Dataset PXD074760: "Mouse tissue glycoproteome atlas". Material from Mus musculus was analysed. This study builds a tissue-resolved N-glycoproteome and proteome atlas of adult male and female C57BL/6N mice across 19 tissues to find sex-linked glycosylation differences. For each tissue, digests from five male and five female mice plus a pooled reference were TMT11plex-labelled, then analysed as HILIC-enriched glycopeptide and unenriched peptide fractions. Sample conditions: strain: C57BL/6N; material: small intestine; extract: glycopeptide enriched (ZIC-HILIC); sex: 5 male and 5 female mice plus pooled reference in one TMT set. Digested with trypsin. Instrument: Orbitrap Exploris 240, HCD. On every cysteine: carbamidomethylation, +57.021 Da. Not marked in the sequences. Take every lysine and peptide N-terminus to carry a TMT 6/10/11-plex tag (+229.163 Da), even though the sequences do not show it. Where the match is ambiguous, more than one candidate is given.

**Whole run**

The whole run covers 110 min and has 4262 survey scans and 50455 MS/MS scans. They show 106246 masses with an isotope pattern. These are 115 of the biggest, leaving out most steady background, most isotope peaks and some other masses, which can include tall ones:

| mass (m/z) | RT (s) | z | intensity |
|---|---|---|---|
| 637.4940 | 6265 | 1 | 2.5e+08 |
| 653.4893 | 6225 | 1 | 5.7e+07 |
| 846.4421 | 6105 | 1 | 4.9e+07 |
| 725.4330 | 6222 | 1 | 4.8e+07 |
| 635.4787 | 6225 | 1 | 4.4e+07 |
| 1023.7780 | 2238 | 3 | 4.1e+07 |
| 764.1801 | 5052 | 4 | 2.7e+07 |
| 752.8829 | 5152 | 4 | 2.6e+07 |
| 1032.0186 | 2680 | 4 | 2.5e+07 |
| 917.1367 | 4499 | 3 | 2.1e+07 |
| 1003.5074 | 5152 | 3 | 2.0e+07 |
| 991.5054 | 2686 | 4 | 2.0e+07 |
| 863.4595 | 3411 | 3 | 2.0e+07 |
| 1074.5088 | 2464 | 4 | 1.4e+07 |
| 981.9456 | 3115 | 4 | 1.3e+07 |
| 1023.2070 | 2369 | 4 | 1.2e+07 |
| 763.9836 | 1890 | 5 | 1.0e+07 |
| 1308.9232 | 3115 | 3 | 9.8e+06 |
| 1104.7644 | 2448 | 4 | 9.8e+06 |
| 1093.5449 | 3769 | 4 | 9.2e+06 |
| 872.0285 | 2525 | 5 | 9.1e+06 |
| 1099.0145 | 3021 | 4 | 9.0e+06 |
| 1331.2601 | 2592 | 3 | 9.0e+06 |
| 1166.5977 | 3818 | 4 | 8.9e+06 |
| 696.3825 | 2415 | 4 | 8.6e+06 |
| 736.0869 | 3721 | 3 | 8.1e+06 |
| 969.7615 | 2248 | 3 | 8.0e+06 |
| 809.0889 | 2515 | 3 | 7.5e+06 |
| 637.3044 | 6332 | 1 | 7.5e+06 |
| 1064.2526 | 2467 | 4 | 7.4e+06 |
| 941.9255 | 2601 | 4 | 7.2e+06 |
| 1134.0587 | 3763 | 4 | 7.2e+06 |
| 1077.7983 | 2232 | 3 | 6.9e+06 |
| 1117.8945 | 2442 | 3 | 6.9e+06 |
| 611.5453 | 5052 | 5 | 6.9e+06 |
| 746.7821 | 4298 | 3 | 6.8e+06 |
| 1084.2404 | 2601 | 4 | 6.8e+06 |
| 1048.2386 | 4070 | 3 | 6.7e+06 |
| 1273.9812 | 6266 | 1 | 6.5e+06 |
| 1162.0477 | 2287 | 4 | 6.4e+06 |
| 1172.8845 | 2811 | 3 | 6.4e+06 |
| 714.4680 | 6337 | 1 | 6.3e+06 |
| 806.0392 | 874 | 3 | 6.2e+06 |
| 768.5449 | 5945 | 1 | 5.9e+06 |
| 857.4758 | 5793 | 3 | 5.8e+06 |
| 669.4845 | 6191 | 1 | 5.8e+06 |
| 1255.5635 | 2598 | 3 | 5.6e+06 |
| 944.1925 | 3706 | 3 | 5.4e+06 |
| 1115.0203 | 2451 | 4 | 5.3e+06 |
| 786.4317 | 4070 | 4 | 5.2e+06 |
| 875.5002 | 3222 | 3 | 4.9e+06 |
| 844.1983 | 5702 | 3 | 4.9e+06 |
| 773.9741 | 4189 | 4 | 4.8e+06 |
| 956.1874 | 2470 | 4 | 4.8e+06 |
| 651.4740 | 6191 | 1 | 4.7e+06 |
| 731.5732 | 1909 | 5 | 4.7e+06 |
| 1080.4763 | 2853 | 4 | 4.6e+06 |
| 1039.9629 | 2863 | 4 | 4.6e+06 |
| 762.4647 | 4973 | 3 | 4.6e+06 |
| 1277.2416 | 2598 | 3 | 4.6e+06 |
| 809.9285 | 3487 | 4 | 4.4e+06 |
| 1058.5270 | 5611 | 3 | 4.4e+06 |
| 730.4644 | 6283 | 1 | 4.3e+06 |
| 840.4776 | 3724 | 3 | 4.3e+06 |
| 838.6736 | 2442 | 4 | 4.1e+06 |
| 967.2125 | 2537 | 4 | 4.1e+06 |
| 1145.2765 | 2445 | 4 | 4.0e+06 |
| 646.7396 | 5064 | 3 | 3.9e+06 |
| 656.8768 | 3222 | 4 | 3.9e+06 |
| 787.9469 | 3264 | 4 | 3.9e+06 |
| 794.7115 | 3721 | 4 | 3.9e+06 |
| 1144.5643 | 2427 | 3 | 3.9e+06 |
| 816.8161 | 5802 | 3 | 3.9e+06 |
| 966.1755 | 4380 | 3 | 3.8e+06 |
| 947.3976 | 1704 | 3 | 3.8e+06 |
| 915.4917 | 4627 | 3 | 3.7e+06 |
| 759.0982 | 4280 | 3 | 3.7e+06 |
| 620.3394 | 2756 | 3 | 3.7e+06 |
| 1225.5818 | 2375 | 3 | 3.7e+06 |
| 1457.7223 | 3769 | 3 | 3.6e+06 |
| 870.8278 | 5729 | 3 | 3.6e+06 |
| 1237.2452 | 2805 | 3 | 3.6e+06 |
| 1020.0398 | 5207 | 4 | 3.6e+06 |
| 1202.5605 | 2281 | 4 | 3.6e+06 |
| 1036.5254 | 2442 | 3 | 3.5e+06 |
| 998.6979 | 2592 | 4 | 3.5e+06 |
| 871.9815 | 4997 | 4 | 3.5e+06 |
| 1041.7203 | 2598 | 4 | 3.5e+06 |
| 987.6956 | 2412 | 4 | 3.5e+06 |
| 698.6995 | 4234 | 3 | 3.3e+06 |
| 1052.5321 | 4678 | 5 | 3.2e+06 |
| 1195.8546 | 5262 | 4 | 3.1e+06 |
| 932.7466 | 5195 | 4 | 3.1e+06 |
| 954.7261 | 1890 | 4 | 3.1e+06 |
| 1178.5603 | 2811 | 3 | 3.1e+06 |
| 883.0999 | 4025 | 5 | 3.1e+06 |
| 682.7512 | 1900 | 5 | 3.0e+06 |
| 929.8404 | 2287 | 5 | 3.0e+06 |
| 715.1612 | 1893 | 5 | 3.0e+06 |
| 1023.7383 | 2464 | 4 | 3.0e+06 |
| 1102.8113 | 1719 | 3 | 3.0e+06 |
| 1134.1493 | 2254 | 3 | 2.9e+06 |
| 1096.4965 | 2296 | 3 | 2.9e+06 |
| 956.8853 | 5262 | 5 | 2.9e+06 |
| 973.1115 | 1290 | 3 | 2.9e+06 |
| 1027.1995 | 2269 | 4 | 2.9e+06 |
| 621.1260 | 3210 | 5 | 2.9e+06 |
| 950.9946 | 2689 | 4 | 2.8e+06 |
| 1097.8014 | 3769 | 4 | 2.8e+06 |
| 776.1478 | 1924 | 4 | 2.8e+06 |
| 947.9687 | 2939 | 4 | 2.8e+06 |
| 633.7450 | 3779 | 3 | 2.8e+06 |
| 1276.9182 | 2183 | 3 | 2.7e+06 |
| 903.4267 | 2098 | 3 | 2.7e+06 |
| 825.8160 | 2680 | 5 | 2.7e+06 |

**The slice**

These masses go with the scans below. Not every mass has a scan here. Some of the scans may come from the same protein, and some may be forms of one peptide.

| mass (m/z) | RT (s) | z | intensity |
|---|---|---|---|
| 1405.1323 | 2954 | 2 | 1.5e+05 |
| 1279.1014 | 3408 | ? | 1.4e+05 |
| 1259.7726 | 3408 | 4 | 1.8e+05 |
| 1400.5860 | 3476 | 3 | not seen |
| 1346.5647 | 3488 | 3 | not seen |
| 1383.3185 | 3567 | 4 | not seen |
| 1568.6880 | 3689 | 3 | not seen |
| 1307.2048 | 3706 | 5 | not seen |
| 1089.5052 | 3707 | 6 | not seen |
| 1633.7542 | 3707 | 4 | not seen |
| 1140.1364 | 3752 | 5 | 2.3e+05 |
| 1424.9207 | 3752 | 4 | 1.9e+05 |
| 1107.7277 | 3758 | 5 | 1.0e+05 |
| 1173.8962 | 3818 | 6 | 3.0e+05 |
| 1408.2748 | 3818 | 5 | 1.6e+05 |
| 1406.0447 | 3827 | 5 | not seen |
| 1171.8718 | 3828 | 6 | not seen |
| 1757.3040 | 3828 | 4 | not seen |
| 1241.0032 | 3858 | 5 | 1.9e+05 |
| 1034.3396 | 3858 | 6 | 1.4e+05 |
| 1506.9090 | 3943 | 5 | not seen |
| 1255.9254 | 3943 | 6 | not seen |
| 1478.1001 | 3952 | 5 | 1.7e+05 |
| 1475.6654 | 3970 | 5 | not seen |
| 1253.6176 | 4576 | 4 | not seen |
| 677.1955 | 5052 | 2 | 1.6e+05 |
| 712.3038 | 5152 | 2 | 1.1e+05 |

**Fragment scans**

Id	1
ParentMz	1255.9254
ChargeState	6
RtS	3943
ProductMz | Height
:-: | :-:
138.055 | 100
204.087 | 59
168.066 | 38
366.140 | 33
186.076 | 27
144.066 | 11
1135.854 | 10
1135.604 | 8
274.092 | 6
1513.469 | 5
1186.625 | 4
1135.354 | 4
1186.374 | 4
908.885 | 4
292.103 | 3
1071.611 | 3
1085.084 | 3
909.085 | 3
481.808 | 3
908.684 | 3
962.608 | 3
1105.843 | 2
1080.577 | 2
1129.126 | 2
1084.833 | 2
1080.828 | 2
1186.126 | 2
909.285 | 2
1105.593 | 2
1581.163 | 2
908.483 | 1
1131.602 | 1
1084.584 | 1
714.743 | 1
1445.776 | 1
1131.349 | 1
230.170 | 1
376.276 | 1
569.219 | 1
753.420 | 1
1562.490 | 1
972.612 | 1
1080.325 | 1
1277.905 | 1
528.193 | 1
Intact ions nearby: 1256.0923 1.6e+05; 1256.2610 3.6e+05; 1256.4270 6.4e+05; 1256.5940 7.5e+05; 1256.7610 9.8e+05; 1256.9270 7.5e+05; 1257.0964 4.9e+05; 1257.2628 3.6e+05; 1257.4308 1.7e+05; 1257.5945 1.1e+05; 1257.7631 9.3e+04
Possible peptides:
- FKLDWLGNCSGLNDDSYGYREGKPCIIIK, glycosylated (about 3194 Da of glycan, composition uncertain), taking the precursor as the M+1 isotope peak (0.90)
Protein: Sodium/potassium-transporting ATPase subunit beta-1 (Atp1b1, P14094)
Peak labels: 376.276 (y1), 972.612 (y6), 1071.611 (y14^2+), 714.743 (y14^3+), 1129.126 (y15^2+), 962.608 (b4), 481.808 (b4^2+), 138.055 (HexNAc fragment), 144.066 (HexNAc fragment), 168.066 (HexNAc-2H2O), 186.076 (HexNAc-H2O), 204.087 (HexNAc), 274.092 (NeuAc-H2O), 292.103 (NeuAc), 366.140 (HexHexNAc), 528.193 (Hex2HexNAc), 908.483 (Y1^5+), 1084.584 (Y0^4+), 1135.354 (Y1^4+), 1186.126 (Y2^4+), 1445.776 (Y0^3+), 1513.469 (Y1^3+), 1581.163 (Y2^3+), 230.170 (tag ion), 908.684 (Y1^5+ isotope), 908.885 (Y1^5+ 2nd isotope), 909.085 (Y1^5+ 3rd isotope), 1084.833 (Y0^4+ isotope), 1085.084 (Y0^4+ 2nd isotope), 1135.604 (Y1^4+ isotope), 1135.854 (Y1^4+ 2nd isotope), 1186.374 (Y2^4+ isotope), 1186.625 (Y2^4+ 2nd isotope)

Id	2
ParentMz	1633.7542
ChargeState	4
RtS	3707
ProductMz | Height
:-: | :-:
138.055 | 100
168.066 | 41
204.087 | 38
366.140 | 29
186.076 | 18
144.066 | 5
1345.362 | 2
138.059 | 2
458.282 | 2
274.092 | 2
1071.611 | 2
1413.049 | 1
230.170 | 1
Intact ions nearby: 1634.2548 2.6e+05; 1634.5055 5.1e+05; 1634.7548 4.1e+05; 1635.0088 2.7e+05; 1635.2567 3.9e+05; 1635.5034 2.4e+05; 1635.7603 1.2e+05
Possible peptides: no peptide assigned

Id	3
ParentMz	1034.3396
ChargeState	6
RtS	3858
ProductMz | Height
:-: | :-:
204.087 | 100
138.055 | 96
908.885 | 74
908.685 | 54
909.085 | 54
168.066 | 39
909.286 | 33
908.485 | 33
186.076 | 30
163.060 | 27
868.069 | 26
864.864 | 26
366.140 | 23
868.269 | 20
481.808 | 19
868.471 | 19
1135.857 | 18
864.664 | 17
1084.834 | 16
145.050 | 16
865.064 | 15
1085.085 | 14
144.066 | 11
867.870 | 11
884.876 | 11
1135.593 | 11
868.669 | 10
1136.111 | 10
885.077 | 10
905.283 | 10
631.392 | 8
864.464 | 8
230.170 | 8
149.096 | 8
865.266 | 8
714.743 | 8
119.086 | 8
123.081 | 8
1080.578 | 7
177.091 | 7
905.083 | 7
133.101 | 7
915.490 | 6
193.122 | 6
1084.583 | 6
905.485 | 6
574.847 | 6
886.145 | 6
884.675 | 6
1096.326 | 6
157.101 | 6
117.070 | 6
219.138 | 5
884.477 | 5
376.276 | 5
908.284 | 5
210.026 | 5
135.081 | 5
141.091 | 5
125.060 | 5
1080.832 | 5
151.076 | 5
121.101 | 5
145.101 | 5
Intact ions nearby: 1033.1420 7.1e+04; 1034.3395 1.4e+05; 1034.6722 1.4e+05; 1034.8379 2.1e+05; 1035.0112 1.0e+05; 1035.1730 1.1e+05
Possible peptides:
- FKLDWLGNCSGLNDDSYGYREGKPCIIIK with an N-glycan of about 1865 Da, composition not settled, taking the precursor as the M+1 isotope peak (0.90)
Protein: Sodium/potassium-transporting ATPase subunit beta-1 (Atp1b1, P14094)
Peak labels: 376.276 (y1), 714.743 (y14^3+), 886.145 (y19^3+), 481.808 (b4^2+), 574.847 (b5^2+), 631.392 (b6^2+), 138.055 (HexNAc fragment), 144.066 (HexNAc fragment), 168.066 (HexNAc-2H2O), 186.076 (HexNAc-H2O), 204.087 (HexNAc), 366.140 (HexHexNAc), 867.870 (Y0^5+), 908.485 (Y1^5+), 1084.583 (Y0^4+), 230.170 (tag ion), 868.069 (Y0^5+ isotope), 868.269 (Y0^5+ 2nd isotope), 868.471 (Y0^5+ 3rd isotope), 908.685 (Y1^5+ isotope), 908.885 (Y1^5+ 2nd isotope), 909.085 (Y1^5+ 3rd isotope), 1084.834 (Y0^4+ isotope), 1085.085 (Y0^4+ 2nd isotope)

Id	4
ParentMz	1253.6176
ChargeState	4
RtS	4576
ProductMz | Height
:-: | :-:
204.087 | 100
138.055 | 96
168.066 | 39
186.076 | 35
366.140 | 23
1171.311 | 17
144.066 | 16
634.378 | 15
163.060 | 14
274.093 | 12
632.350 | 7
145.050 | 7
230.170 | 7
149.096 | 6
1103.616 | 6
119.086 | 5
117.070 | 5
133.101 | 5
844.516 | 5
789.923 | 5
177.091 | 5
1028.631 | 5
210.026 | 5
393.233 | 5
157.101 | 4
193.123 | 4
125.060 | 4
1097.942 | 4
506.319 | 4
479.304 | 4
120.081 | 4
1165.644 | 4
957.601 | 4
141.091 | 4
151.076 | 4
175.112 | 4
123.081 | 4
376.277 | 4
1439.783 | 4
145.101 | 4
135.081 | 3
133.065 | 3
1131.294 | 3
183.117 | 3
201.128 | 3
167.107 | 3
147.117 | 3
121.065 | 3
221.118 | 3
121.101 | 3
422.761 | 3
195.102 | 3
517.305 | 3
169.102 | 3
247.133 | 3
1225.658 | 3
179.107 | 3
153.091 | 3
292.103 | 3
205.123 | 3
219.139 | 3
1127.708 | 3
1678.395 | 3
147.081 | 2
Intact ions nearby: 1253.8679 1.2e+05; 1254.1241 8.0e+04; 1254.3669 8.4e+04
Possible peptides:
- YLQPLLAVQFTNLTVDTEIRVECK with an N-glycan of about 1703 Da, composition not settled (0.90)
Protein: Sodium/potassium-transporting ATPase subunit beta-1 (Atp1b1, P14094)
Peak labels: 376.277 (y1), 517.305 (y6^2+), 632.350 (y8^2+), 789.923 (y11^2+), 393.233 (b1), 506.319 (b2), 634.378 (b3), 844.516 (b5), 957.601 (b6), 1028.631 (b7), 1127.708 (b8), 138.055 (HexNAc fragment), 144.066 (HexNAc fragment), 168.066 (HexNAc-2H2O), 186.076 (HexNAc-H2O), 204.087 (HexNAc), 366.140 (HexHexNAc), 1103.616 (Y0^3+), 1171.311 (Y1^3+), 120.081 (immonium F), 230.170 (tag ion)

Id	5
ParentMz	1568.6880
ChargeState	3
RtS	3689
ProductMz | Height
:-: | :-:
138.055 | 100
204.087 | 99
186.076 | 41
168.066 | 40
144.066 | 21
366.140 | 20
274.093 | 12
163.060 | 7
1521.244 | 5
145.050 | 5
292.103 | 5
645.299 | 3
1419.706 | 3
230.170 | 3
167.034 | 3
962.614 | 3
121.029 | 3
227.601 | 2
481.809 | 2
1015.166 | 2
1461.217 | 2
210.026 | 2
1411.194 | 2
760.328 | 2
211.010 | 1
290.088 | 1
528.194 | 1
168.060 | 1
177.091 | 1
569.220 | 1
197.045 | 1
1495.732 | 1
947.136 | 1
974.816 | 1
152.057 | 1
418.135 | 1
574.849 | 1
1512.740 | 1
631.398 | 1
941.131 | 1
Possible peptides:
- FKLDWLGNCSGLNDDSYGYR with an N-glycan of about 1865 Da, composition not settled, taking the precursor as the M+1 isotope peak (0.90)
Protein: Sodium/potassium-transporting ATPase subunit beta-1 (Atp1b1, P14094)
Peak labels: 645.299 (y5), 760.328 (y6), 962.614 (b4), 481.809 (b4^2+), 574.849 (b5^2+), 138.055 (HexNAc fragment), 144.066 (HexNAc fragment), 168.066 (HexNAc-2H2O), 186.076 (HexNAc-H2O), 204.087 (HexNAc), 366.140 (HexHexNAc), 528.194 (Hex2HexNAc), 1419.706 (Y0^2+), 1521.244 (Y1^2+), 230.170 (tag ion)

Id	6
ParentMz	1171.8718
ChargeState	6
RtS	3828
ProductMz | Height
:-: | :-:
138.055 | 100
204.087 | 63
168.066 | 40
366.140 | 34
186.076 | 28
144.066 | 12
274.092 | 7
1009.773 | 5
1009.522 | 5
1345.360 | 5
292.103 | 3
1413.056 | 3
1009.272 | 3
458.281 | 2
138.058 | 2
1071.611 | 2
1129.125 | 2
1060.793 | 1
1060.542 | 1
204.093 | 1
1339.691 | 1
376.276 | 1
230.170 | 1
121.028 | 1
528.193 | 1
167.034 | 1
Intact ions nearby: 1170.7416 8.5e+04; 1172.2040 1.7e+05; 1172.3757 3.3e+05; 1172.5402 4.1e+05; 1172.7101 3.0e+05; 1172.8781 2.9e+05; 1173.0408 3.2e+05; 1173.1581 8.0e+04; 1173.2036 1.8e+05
Possible peptides: unknown

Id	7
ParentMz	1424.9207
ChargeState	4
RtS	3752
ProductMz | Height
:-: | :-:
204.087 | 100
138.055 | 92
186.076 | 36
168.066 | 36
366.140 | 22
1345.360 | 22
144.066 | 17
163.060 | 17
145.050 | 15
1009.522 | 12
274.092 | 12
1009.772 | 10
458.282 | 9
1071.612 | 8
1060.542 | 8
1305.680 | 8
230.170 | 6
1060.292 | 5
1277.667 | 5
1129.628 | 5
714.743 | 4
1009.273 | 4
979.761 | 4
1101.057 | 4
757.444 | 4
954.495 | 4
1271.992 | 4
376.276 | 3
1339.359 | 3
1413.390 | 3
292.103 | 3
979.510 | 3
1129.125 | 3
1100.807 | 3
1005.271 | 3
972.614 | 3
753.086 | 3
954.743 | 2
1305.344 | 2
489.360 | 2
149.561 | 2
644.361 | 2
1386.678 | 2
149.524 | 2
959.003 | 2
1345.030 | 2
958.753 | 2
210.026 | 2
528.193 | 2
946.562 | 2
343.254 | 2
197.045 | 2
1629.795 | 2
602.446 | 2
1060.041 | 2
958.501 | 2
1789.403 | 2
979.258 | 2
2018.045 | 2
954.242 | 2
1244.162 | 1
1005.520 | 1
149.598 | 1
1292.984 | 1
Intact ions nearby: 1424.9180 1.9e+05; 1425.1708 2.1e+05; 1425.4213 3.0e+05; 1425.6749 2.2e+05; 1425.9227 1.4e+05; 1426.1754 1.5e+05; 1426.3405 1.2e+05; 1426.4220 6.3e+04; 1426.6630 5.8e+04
Possible peptides:
- LDWLGNCSGLNDDSYGYREGKPCIIIK plus an N-glycan near 1865 Da; its composition is open, taking the precursor as the M+1 isotope peak (0.90)
Protein: Sodium/potassium-transporting ATPase subunit beta-1 (Atp1b1, P14094)
Peak labels: 376.276 (y1), 489.360 (y2), 602.446 (y3), 972.614 (y6), 946.562 (y12^2+), 1071.612 (y14^2+), 714.743 (y14^3+), 1129.125 (y15^2+), 753.086 (y15^3+), 343.254 (b1), 458.282 (b2), 644.361 (b3), 757.444 (b4), 138.055 (HexNAc fragment), 144.066 (HexNAc fragment), 168.066 (HexNAc-2H2O), 186.076 (HexNAc-H2O), 204.087 (HexNAc), 366.140 (HexHexNAc), 528.193 (Hex2HexNAc), 958.501 (Y0^4+), 1009.273 (Y1^4+), 1060.041 (Y2^4+), 1277.667 (Y0^3+), 1345.360 (Y1^3+), 230.170 (tag ion), 958.753 (Y0^4+ isotope), 959.003 (Y0^4+ 2nd isotope), 1009.522 (Y1^4+ isotope), 1009.772 (Y1^4+ 2nd isotope), 1060.292 (Y2^4+ isotope), 1060.542 (Y2^4+ 2nd isotope), 1129.628 (y15^2+ isotope)

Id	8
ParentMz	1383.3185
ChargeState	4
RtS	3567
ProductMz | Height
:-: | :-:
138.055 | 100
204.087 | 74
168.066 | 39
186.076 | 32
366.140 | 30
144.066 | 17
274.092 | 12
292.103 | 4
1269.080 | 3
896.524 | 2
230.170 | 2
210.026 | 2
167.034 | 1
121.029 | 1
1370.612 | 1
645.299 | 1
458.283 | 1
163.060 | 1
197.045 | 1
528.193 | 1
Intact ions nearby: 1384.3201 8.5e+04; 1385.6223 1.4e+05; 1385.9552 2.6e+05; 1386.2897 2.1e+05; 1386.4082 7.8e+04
Possible peptides: no reliable match

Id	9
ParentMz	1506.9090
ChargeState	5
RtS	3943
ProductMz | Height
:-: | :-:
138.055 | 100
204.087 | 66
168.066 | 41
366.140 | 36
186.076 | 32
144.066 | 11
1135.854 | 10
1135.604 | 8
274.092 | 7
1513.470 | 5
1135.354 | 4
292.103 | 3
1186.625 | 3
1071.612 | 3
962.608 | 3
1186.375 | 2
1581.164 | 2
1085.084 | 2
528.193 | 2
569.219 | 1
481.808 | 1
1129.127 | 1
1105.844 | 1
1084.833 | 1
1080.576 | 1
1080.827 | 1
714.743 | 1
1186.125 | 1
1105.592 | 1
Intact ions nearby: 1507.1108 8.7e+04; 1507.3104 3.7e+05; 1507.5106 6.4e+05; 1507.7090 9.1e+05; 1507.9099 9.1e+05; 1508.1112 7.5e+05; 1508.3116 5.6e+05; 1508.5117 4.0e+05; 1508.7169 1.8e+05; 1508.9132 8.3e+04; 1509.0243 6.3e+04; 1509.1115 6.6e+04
Possible peptides: none found

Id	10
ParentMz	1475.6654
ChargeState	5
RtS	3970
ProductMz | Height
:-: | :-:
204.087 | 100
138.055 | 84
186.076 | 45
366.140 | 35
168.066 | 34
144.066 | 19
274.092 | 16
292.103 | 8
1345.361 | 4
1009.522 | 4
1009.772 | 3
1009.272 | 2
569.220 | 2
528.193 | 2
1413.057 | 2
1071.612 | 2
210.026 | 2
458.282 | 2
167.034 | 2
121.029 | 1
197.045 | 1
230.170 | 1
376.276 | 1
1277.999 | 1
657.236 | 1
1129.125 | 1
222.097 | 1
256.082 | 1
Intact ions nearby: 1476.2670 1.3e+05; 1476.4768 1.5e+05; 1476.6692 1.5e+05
Possible peptides: none found

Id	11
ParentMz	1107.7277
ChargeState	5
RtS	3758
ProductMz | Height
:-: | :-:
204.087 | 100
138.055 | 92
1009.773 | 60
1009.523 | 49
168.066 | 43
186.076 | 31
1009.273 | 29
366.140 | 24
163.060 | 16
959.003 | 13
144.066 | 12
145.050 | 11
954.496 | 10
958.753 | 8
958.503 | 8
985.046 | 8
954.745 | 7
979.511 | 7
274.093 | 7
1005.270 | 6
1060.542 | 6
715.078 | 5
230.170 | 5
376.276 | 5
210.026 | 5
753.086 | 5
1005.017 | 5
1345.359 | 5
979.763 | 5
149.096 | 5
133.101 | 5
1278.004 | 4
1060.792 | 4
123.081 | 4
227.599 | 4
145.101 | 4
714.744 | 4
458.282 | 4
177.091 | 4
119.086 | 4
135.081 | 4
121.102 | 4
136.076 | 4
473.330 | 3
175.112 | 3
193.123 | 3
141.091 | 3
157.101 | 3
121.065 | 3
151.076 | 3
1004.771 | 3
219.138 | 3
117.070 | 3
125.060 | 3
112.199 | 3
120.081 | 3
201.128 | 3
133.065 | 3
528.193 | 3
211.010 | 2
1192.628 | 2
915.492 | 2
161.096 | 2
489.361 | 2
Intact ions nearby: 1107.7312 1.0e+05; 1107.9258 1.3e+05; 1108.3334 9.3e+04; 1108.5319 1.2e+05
Possible peptides: not identified

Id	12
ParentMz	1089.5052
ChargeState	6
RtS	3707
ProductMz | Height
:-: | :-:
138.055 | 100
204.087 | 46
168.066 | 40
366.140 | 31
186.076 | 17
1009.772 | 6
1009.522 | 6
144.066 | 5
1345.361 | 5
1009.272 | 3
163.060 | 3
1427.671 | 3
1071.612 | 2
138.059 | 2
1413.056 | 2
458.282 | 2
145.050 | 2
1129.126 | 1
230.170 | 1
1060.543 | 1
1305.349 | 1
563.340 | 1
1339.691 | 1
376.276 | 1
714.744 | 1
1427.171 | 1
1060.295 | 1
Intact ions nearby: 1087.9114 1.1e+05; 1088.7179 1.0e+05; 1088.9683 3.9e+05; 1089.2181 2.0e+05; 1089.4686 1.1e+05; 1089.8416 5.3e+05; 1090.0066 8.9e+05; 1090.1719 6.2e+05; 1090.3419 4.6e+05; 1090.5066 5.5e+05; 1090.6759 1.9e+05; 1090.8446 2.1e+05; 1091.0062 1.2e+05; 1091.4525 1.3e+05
Possible peptides: unknown

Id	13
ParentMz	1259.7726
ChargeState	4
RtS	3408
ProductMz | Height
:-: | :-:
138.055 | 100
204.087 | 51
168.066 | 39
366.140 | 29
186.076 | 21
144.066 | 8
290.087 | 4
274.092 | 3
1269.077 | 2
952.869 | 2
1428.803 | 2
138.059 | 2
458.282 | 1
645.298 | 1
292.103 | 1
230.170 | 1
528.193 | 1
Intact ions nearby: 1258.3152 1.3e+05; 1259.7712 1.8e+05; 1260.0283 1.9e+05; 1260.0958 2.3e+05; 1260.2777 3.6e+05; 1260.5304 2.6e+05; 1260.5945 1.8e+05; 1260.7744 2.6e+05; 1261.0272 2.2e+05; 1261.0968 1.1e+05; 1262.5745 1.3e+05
Possible peptides: unassigned

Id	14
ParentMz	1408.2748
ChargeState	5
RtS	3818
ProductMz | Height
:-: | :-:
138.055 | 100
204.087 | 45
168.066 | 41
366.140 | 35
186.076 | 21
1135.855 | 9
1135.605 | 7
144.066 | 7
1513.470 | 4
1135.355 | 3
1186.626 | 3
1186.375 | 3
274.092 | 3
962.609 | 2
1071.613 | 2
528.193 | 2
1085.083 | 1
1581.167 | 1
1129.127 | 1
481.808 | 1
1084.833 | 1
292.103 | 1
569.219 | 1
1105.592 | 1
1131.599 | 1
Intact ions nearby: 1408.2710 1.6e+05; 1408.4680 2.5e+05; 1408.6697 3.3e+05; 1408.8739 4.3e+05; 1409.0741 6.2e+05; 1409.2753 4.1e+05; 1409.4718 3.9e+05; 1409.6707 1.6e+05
Possible peptides: no reliable match

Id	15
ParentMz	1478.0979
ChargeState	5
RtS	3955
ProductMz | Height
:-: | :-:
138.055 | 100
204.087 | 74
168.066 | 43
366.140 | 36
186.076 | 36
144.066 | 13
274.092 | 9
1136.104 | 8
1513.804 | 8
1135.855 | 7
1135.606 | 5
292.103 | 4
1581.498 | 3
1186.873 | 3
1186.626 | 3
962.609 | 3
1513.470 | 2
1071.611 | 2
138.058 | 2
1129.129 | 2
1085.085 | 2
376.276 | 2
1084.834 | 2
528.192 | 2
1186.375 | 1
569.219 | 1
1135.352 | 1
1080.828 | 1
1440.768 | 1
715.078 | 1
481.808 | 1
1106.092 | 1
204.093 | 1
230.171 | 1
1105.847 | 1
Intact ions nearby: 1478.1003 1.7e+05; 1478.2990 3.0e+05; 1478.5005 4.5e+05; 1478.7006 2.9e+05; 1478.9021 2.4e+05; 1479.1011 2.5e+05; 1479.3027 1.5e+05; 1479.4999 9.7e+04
Possible peptides: unassigned

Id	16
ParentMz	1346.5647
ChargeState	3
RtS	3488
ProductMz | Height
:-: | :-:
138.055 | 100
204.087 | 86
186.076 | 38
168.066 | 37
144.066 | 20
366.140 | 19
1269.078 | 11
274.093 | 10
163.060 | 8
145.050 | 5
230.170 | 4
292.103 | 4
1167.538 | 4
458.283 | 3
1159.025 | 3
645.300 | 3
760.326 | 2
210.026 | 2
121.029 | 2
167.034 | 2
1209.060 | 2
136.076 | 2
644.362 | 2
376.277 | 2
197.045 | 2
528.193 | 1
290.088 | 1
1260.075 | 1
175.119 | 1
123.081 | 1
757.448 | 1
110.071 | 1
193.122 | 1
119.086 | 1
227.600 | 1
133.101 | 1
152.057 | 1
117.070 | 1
Possible peptides:
- LDWLGNCSGLNDDSYGYR with an N-glycan of about 1703 Da, composition not settled, taking the precursor as the M+1 isotope peak (0.90)
Protein: Sodium/potassium-transporting ATPase subunit beta-1 (Atp1b1, P14094)
Peak labels: 175.119 (y1), 645.300 (y5), 760.326 (y6), 458.283 (b2), 644.362 (b3), 757.448 (b4), 138.055 (HexNAc fragment), 144.066 (HexNAc fragment), 168.066 (HexNAc-2H2O), 186.076 (HexNAc-H2O), 204.087 (HexNAc), 366.140 (HexHexNAc), 528.193 (Hex2HexNAc), 1167.538 (Y0^2+), 1269.078 (Y1^2+), 136.076 (immonium Y), 230.170 (tag ion)

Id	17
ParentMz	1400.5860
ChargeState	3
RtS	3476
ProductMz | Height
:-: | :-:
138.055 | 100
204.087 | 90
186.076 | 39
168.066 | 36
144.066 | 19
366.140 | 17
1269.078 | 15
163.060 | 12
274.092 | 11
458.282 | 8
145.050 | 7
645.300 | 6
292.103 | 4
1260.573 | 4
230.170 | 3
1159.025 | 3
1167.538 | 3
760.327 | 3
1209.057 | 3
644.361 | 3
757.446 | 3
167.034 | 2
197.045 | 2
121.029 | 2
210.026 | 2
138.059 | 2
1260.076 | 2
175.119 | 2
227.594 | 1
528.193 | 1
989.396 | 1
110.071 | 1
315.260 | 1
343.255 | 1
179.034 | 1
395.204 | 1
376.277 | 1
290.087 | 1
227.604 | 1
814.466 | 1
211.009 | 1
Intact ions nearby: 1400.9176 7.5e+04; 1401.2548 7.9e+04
Possible peptides:
- LDWLGNCSGLNDDSYGYR, glycosylated (about 1865 Da of glycan, composition uncertain), taking the precursor as the M+1 isotope peak (0.90)
Protein: Sodium/potassium-transporting ATPase subunit beta-1 (Atp1b1, P14094)
Peak labels: 175.119 (y1), 395.204 (y3), 645.300 (y5), 760.327 (y6), 989.396 (y8), 343.255 (b1), 458.282 (b2), 644.361 (b3), 757.446 (b4), 814.466 (b5), 315.260 (a1), 138.055 (HexNAc fragment), 144.066 (HexNAc fragment), 168.066 (HexNAc-2H2O), 186.076 (HexNAc-H2O), 204.087 (HexNAc), 366.140 (HexHexNAc), 528.193 (Hex2HexNAc), 1167.538 (Y0^2+), 1269.078 (Y1^2+), 230.170 (tag ion)

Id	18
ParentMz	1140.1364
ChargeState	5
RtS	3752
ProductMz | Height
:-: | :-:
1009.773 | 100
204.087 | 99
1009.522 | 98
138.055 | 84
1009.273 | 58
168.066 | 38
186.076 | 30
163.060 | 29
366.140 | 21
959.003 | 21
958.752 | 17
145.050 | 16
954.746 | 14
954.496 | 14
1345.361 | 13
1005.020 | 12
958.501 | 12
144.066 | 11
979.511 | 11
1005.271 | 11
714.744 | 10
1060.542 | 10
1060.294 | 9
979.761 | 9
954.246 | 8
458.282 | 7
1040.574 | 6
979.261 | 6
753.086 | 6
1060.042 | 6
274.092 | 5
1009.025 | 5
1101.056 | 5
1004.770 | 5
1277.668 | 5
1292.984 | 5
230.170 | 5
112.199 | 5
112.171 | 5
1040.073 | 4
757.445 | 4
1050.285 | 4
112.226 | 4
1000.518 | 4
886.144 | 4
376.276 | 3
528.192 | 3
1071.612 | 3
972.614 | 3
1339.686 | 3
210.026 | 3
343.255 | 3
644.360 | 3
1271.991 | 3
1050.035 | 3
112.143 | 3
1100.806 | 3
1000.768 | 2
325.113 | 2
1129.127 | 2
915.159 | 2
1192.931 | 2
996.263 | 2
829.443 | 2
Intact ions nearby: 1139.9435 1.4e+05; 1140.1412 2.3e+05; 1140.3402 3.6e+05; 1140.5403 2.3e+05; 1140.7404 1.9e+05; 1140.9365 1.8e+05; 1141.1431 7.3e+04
Possible peptides:
- LDWLGN(+1864.63)CSGLNDDSYGYREGKPCIIIK with an M+1 precursor (0.90)
Protein: Sodium/potassium-transporting ATPase subunit beta-1 (Atp1b1, P14094)
Peak labels: 376.276 (y1), 972.614 (y6), 1071.612 (y14^2+), 714.744 (y14^3+), 1129.127 (y15^2+), 753.086 (y15^3+), 829.443 (y17^3+), 886.144 (y19^3+), 915.159 (y20^3+), 343.255 (b1), 458.282 (b2), 644.360 (b3), 757.445 (b4), 138.055 (HexNAc fragment), 144.066 (HexNAc fragment), 168.066 (HexNAc-2H2O), 186.076 (HexNAc-H2O), 204.087 (HexNAc), 366.140 (HexHexNAc), 528.192 (Hex2HexNAc), 958.501 (Y0^4+), 1009.273 (Y1^4+), 1060.042 (Y2^4+), 1277.668 (Y0^3+), 1345.361 (Y1^3+), 230.170 (tag ion), 958.752 (Y0^4+ isotope), 959.003 (Y0^4+ 2nd isotope), 1009.522 (Y1^4+ isotope), 1009.773 (Y1^4+ 2nd isotope), 1060.294 (Y2^4+ isotope), 1060.542 (Y2^4+ 2nd isotope)

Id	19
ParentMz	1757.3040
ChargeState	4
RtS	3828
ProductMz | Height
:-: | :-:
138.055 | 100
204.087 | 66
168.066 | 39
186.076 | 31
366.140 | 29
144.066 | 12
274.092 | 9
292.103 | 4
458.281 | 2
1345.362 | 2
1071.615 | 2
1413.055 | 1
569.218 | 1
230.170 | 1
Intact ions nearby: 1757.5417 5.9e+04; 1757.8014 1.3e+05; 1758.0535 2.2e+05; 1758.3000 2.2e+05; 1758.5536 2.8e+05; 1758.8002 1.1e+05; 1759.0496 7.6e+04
Possible peptides: no peptide assigned

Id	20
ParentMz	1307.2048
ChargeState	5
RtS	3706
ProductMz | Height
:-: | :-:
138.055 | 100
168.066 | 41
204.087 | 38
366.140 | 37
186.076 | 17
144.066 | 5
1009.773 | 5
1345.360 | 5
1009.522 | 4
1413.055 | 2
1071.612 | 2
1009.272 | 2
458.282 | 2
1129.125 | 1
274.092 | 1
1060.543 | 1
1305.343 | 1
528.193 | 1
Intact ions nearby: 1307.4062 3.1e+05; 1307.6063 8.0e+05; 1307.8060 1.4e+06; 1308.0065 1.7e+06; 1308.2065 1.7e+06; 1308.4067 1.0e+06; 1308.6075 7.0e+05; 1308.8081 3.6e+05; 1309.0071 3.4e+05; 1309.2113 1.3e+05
Possible peptides: no confident match

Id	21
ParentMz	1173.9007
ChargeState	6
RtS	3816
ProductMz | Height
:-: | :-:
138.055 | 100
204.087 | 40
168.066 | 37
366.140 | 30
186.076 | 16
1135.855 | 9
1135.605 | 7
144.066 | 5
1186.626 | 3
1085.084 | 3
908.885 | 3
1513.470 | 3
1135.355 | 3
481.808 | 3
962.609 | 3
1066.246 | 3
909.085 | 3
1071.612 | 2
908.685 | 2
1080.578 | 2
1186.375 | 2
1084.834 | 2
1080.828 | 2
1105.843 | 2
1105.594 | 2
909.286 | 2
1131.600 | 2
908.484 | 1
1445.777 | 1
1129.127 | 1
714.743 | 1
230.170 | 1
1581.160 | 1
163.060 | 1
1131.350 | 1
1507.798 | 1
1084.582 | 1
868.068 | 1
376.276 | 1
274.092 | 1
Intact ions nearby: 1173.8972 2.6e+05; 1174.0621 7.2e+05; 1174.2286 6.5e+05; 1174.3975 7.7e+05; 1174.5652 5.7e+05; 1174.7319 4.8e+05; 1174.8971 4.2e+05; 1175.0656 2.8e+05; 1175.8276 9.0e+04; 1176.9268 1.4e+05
Possible peptides: not identified

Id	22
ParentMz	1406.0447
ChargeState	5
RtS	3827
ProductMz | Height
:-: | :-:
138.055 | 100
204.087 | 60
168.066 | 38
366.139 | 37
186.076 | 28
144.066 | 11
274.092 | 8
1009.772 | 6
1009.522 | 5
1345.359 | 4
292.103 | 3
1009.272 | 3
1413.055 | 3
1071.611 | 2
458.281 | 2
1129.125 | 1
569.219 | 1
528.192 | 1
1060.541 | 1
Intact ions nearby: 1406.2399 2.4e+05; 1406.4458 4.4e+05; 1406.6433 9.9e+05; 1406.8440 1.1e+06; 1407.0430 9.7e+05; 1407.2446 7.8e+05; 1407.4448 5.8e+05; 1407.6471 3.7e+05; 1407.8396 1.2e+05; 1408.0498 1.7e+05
Possible peptides: no reliable match

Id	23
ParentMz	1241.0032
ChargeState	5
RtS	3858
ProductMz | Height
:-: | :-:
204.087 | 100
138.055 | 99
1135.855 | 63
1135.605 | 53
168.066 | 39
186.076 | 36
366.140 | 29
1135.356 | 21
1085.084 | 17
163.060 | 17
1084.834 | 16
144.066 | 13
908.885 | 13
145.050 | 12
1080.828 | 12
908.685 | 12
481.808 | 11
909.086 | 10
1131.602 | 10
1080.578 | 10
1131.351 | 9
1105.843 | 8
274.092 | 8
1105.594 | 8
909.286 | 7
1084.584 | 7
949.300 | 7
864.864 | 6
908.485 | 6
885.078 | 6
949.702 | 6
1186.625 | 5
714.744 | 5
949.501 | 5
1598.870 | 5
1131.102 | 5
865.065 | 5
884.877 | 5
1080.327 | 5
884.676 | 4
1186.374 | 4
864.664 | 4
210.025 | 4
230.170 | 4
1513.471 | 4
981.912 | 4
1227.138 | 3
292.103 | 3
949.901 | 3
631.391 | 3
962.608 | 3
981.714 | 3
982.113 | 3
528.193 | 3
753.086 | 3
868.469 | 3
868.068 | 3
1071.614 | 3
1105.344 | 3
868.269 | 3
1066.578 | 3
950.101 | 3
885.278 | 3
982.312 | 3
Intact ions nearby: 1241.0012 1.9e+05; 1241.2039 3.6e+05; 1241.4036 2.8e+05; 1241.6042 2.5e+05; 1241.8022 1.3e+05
Possible peptides: unidentified

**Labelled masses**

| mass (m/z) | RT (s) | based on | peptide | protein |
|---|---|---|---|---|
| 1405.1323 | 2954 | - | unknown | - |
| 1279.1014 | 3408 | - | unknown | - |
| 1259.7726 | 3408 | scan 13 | unknown | - |
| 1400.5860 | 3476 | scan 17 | LDWLGNCSGLNDDSYGYR carrying about 1865 Da of N-glycan of unsettled composition, taking the precursor as the M+1 isotope peak | Atp1b1 |
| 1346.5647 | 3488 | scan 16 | LDWLGNCSGLNDDSYGYR plus an N-glycan near 1703 Da; its composition is open, taking the precursor as the M+1 isotope peak | Atp1b1 |
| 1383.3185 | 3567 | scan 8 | unknown | - |
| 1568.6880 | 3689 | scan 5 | FKLDWLGNCSGLNDDSYGYR, glycosylated (about 1865 Da of glycan, composition uncertain), taking the precursor as the M+1 isotope peak | Atp1b1 |
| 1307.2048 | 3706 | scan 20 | unknown | - |
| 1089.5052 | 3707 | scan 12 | unknown | - |
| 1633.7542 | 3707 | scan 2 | unknown | - |
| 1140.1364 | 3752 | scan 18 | LDWLGN(+1864.63)CSGLNDDSYGYREGKPCIIIK with an M+1 precursor | Atp1b1 |
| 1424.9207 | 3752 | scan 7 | LDWLGNCSGLNDDSYGYREGKPCIIIK plus an N-glycan near 1865 Da; its composition is open, taking the precursor as the M+1 isotope peak | Atp1b1 |
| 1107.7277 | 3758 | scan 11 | unknown | - |
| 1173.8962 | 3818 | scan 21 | unknown | - |
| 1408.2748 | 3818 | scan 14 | unknown | - |
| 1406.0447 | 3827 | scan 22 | unknown | - |
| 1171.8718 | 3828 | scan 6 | unknown | - |
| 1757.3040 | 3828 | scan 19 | unknown | - |
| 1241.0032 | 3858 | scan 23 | unknown | - |
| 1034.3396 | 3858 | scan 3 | FKLDWLGNCSGLNDDSYGYREGKPCIIIK plus an N-glycan near 1865 Da; its composition is open, taking the precursor as the M+1 isotope peak | Atp1b1 |
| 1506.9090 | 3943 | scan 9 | unknown | - |
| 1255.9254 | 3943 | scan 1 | FKLDWLGNCSGLNDDSYGYREGKPCIIIK plus an N-glycan near 3194 Da; its composition is open, taking the precursor as the M+1 isotope peak | Atp1b1 |
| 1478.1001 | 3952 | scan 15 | unknown | - |
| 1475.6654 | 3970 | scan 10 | unknown | - |
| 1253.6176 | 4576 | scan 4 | YLQPLLAVQFTNLTVDTEIRVECK with an N-glycan of about 1703 Da, composition not settled | Atp1b1 |
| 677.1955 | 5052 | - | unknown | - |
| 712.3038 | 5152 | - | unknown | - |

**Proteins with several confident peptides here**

- Scans 1, 3, 4, 5, 7, 16, 17 and 18: 5 peptides of Sodium/potassium-transporting ATPase subunit beta-1 (Atp1b1, P14094). These scans cover residues 151-179 and 255-278 of its 304 residues.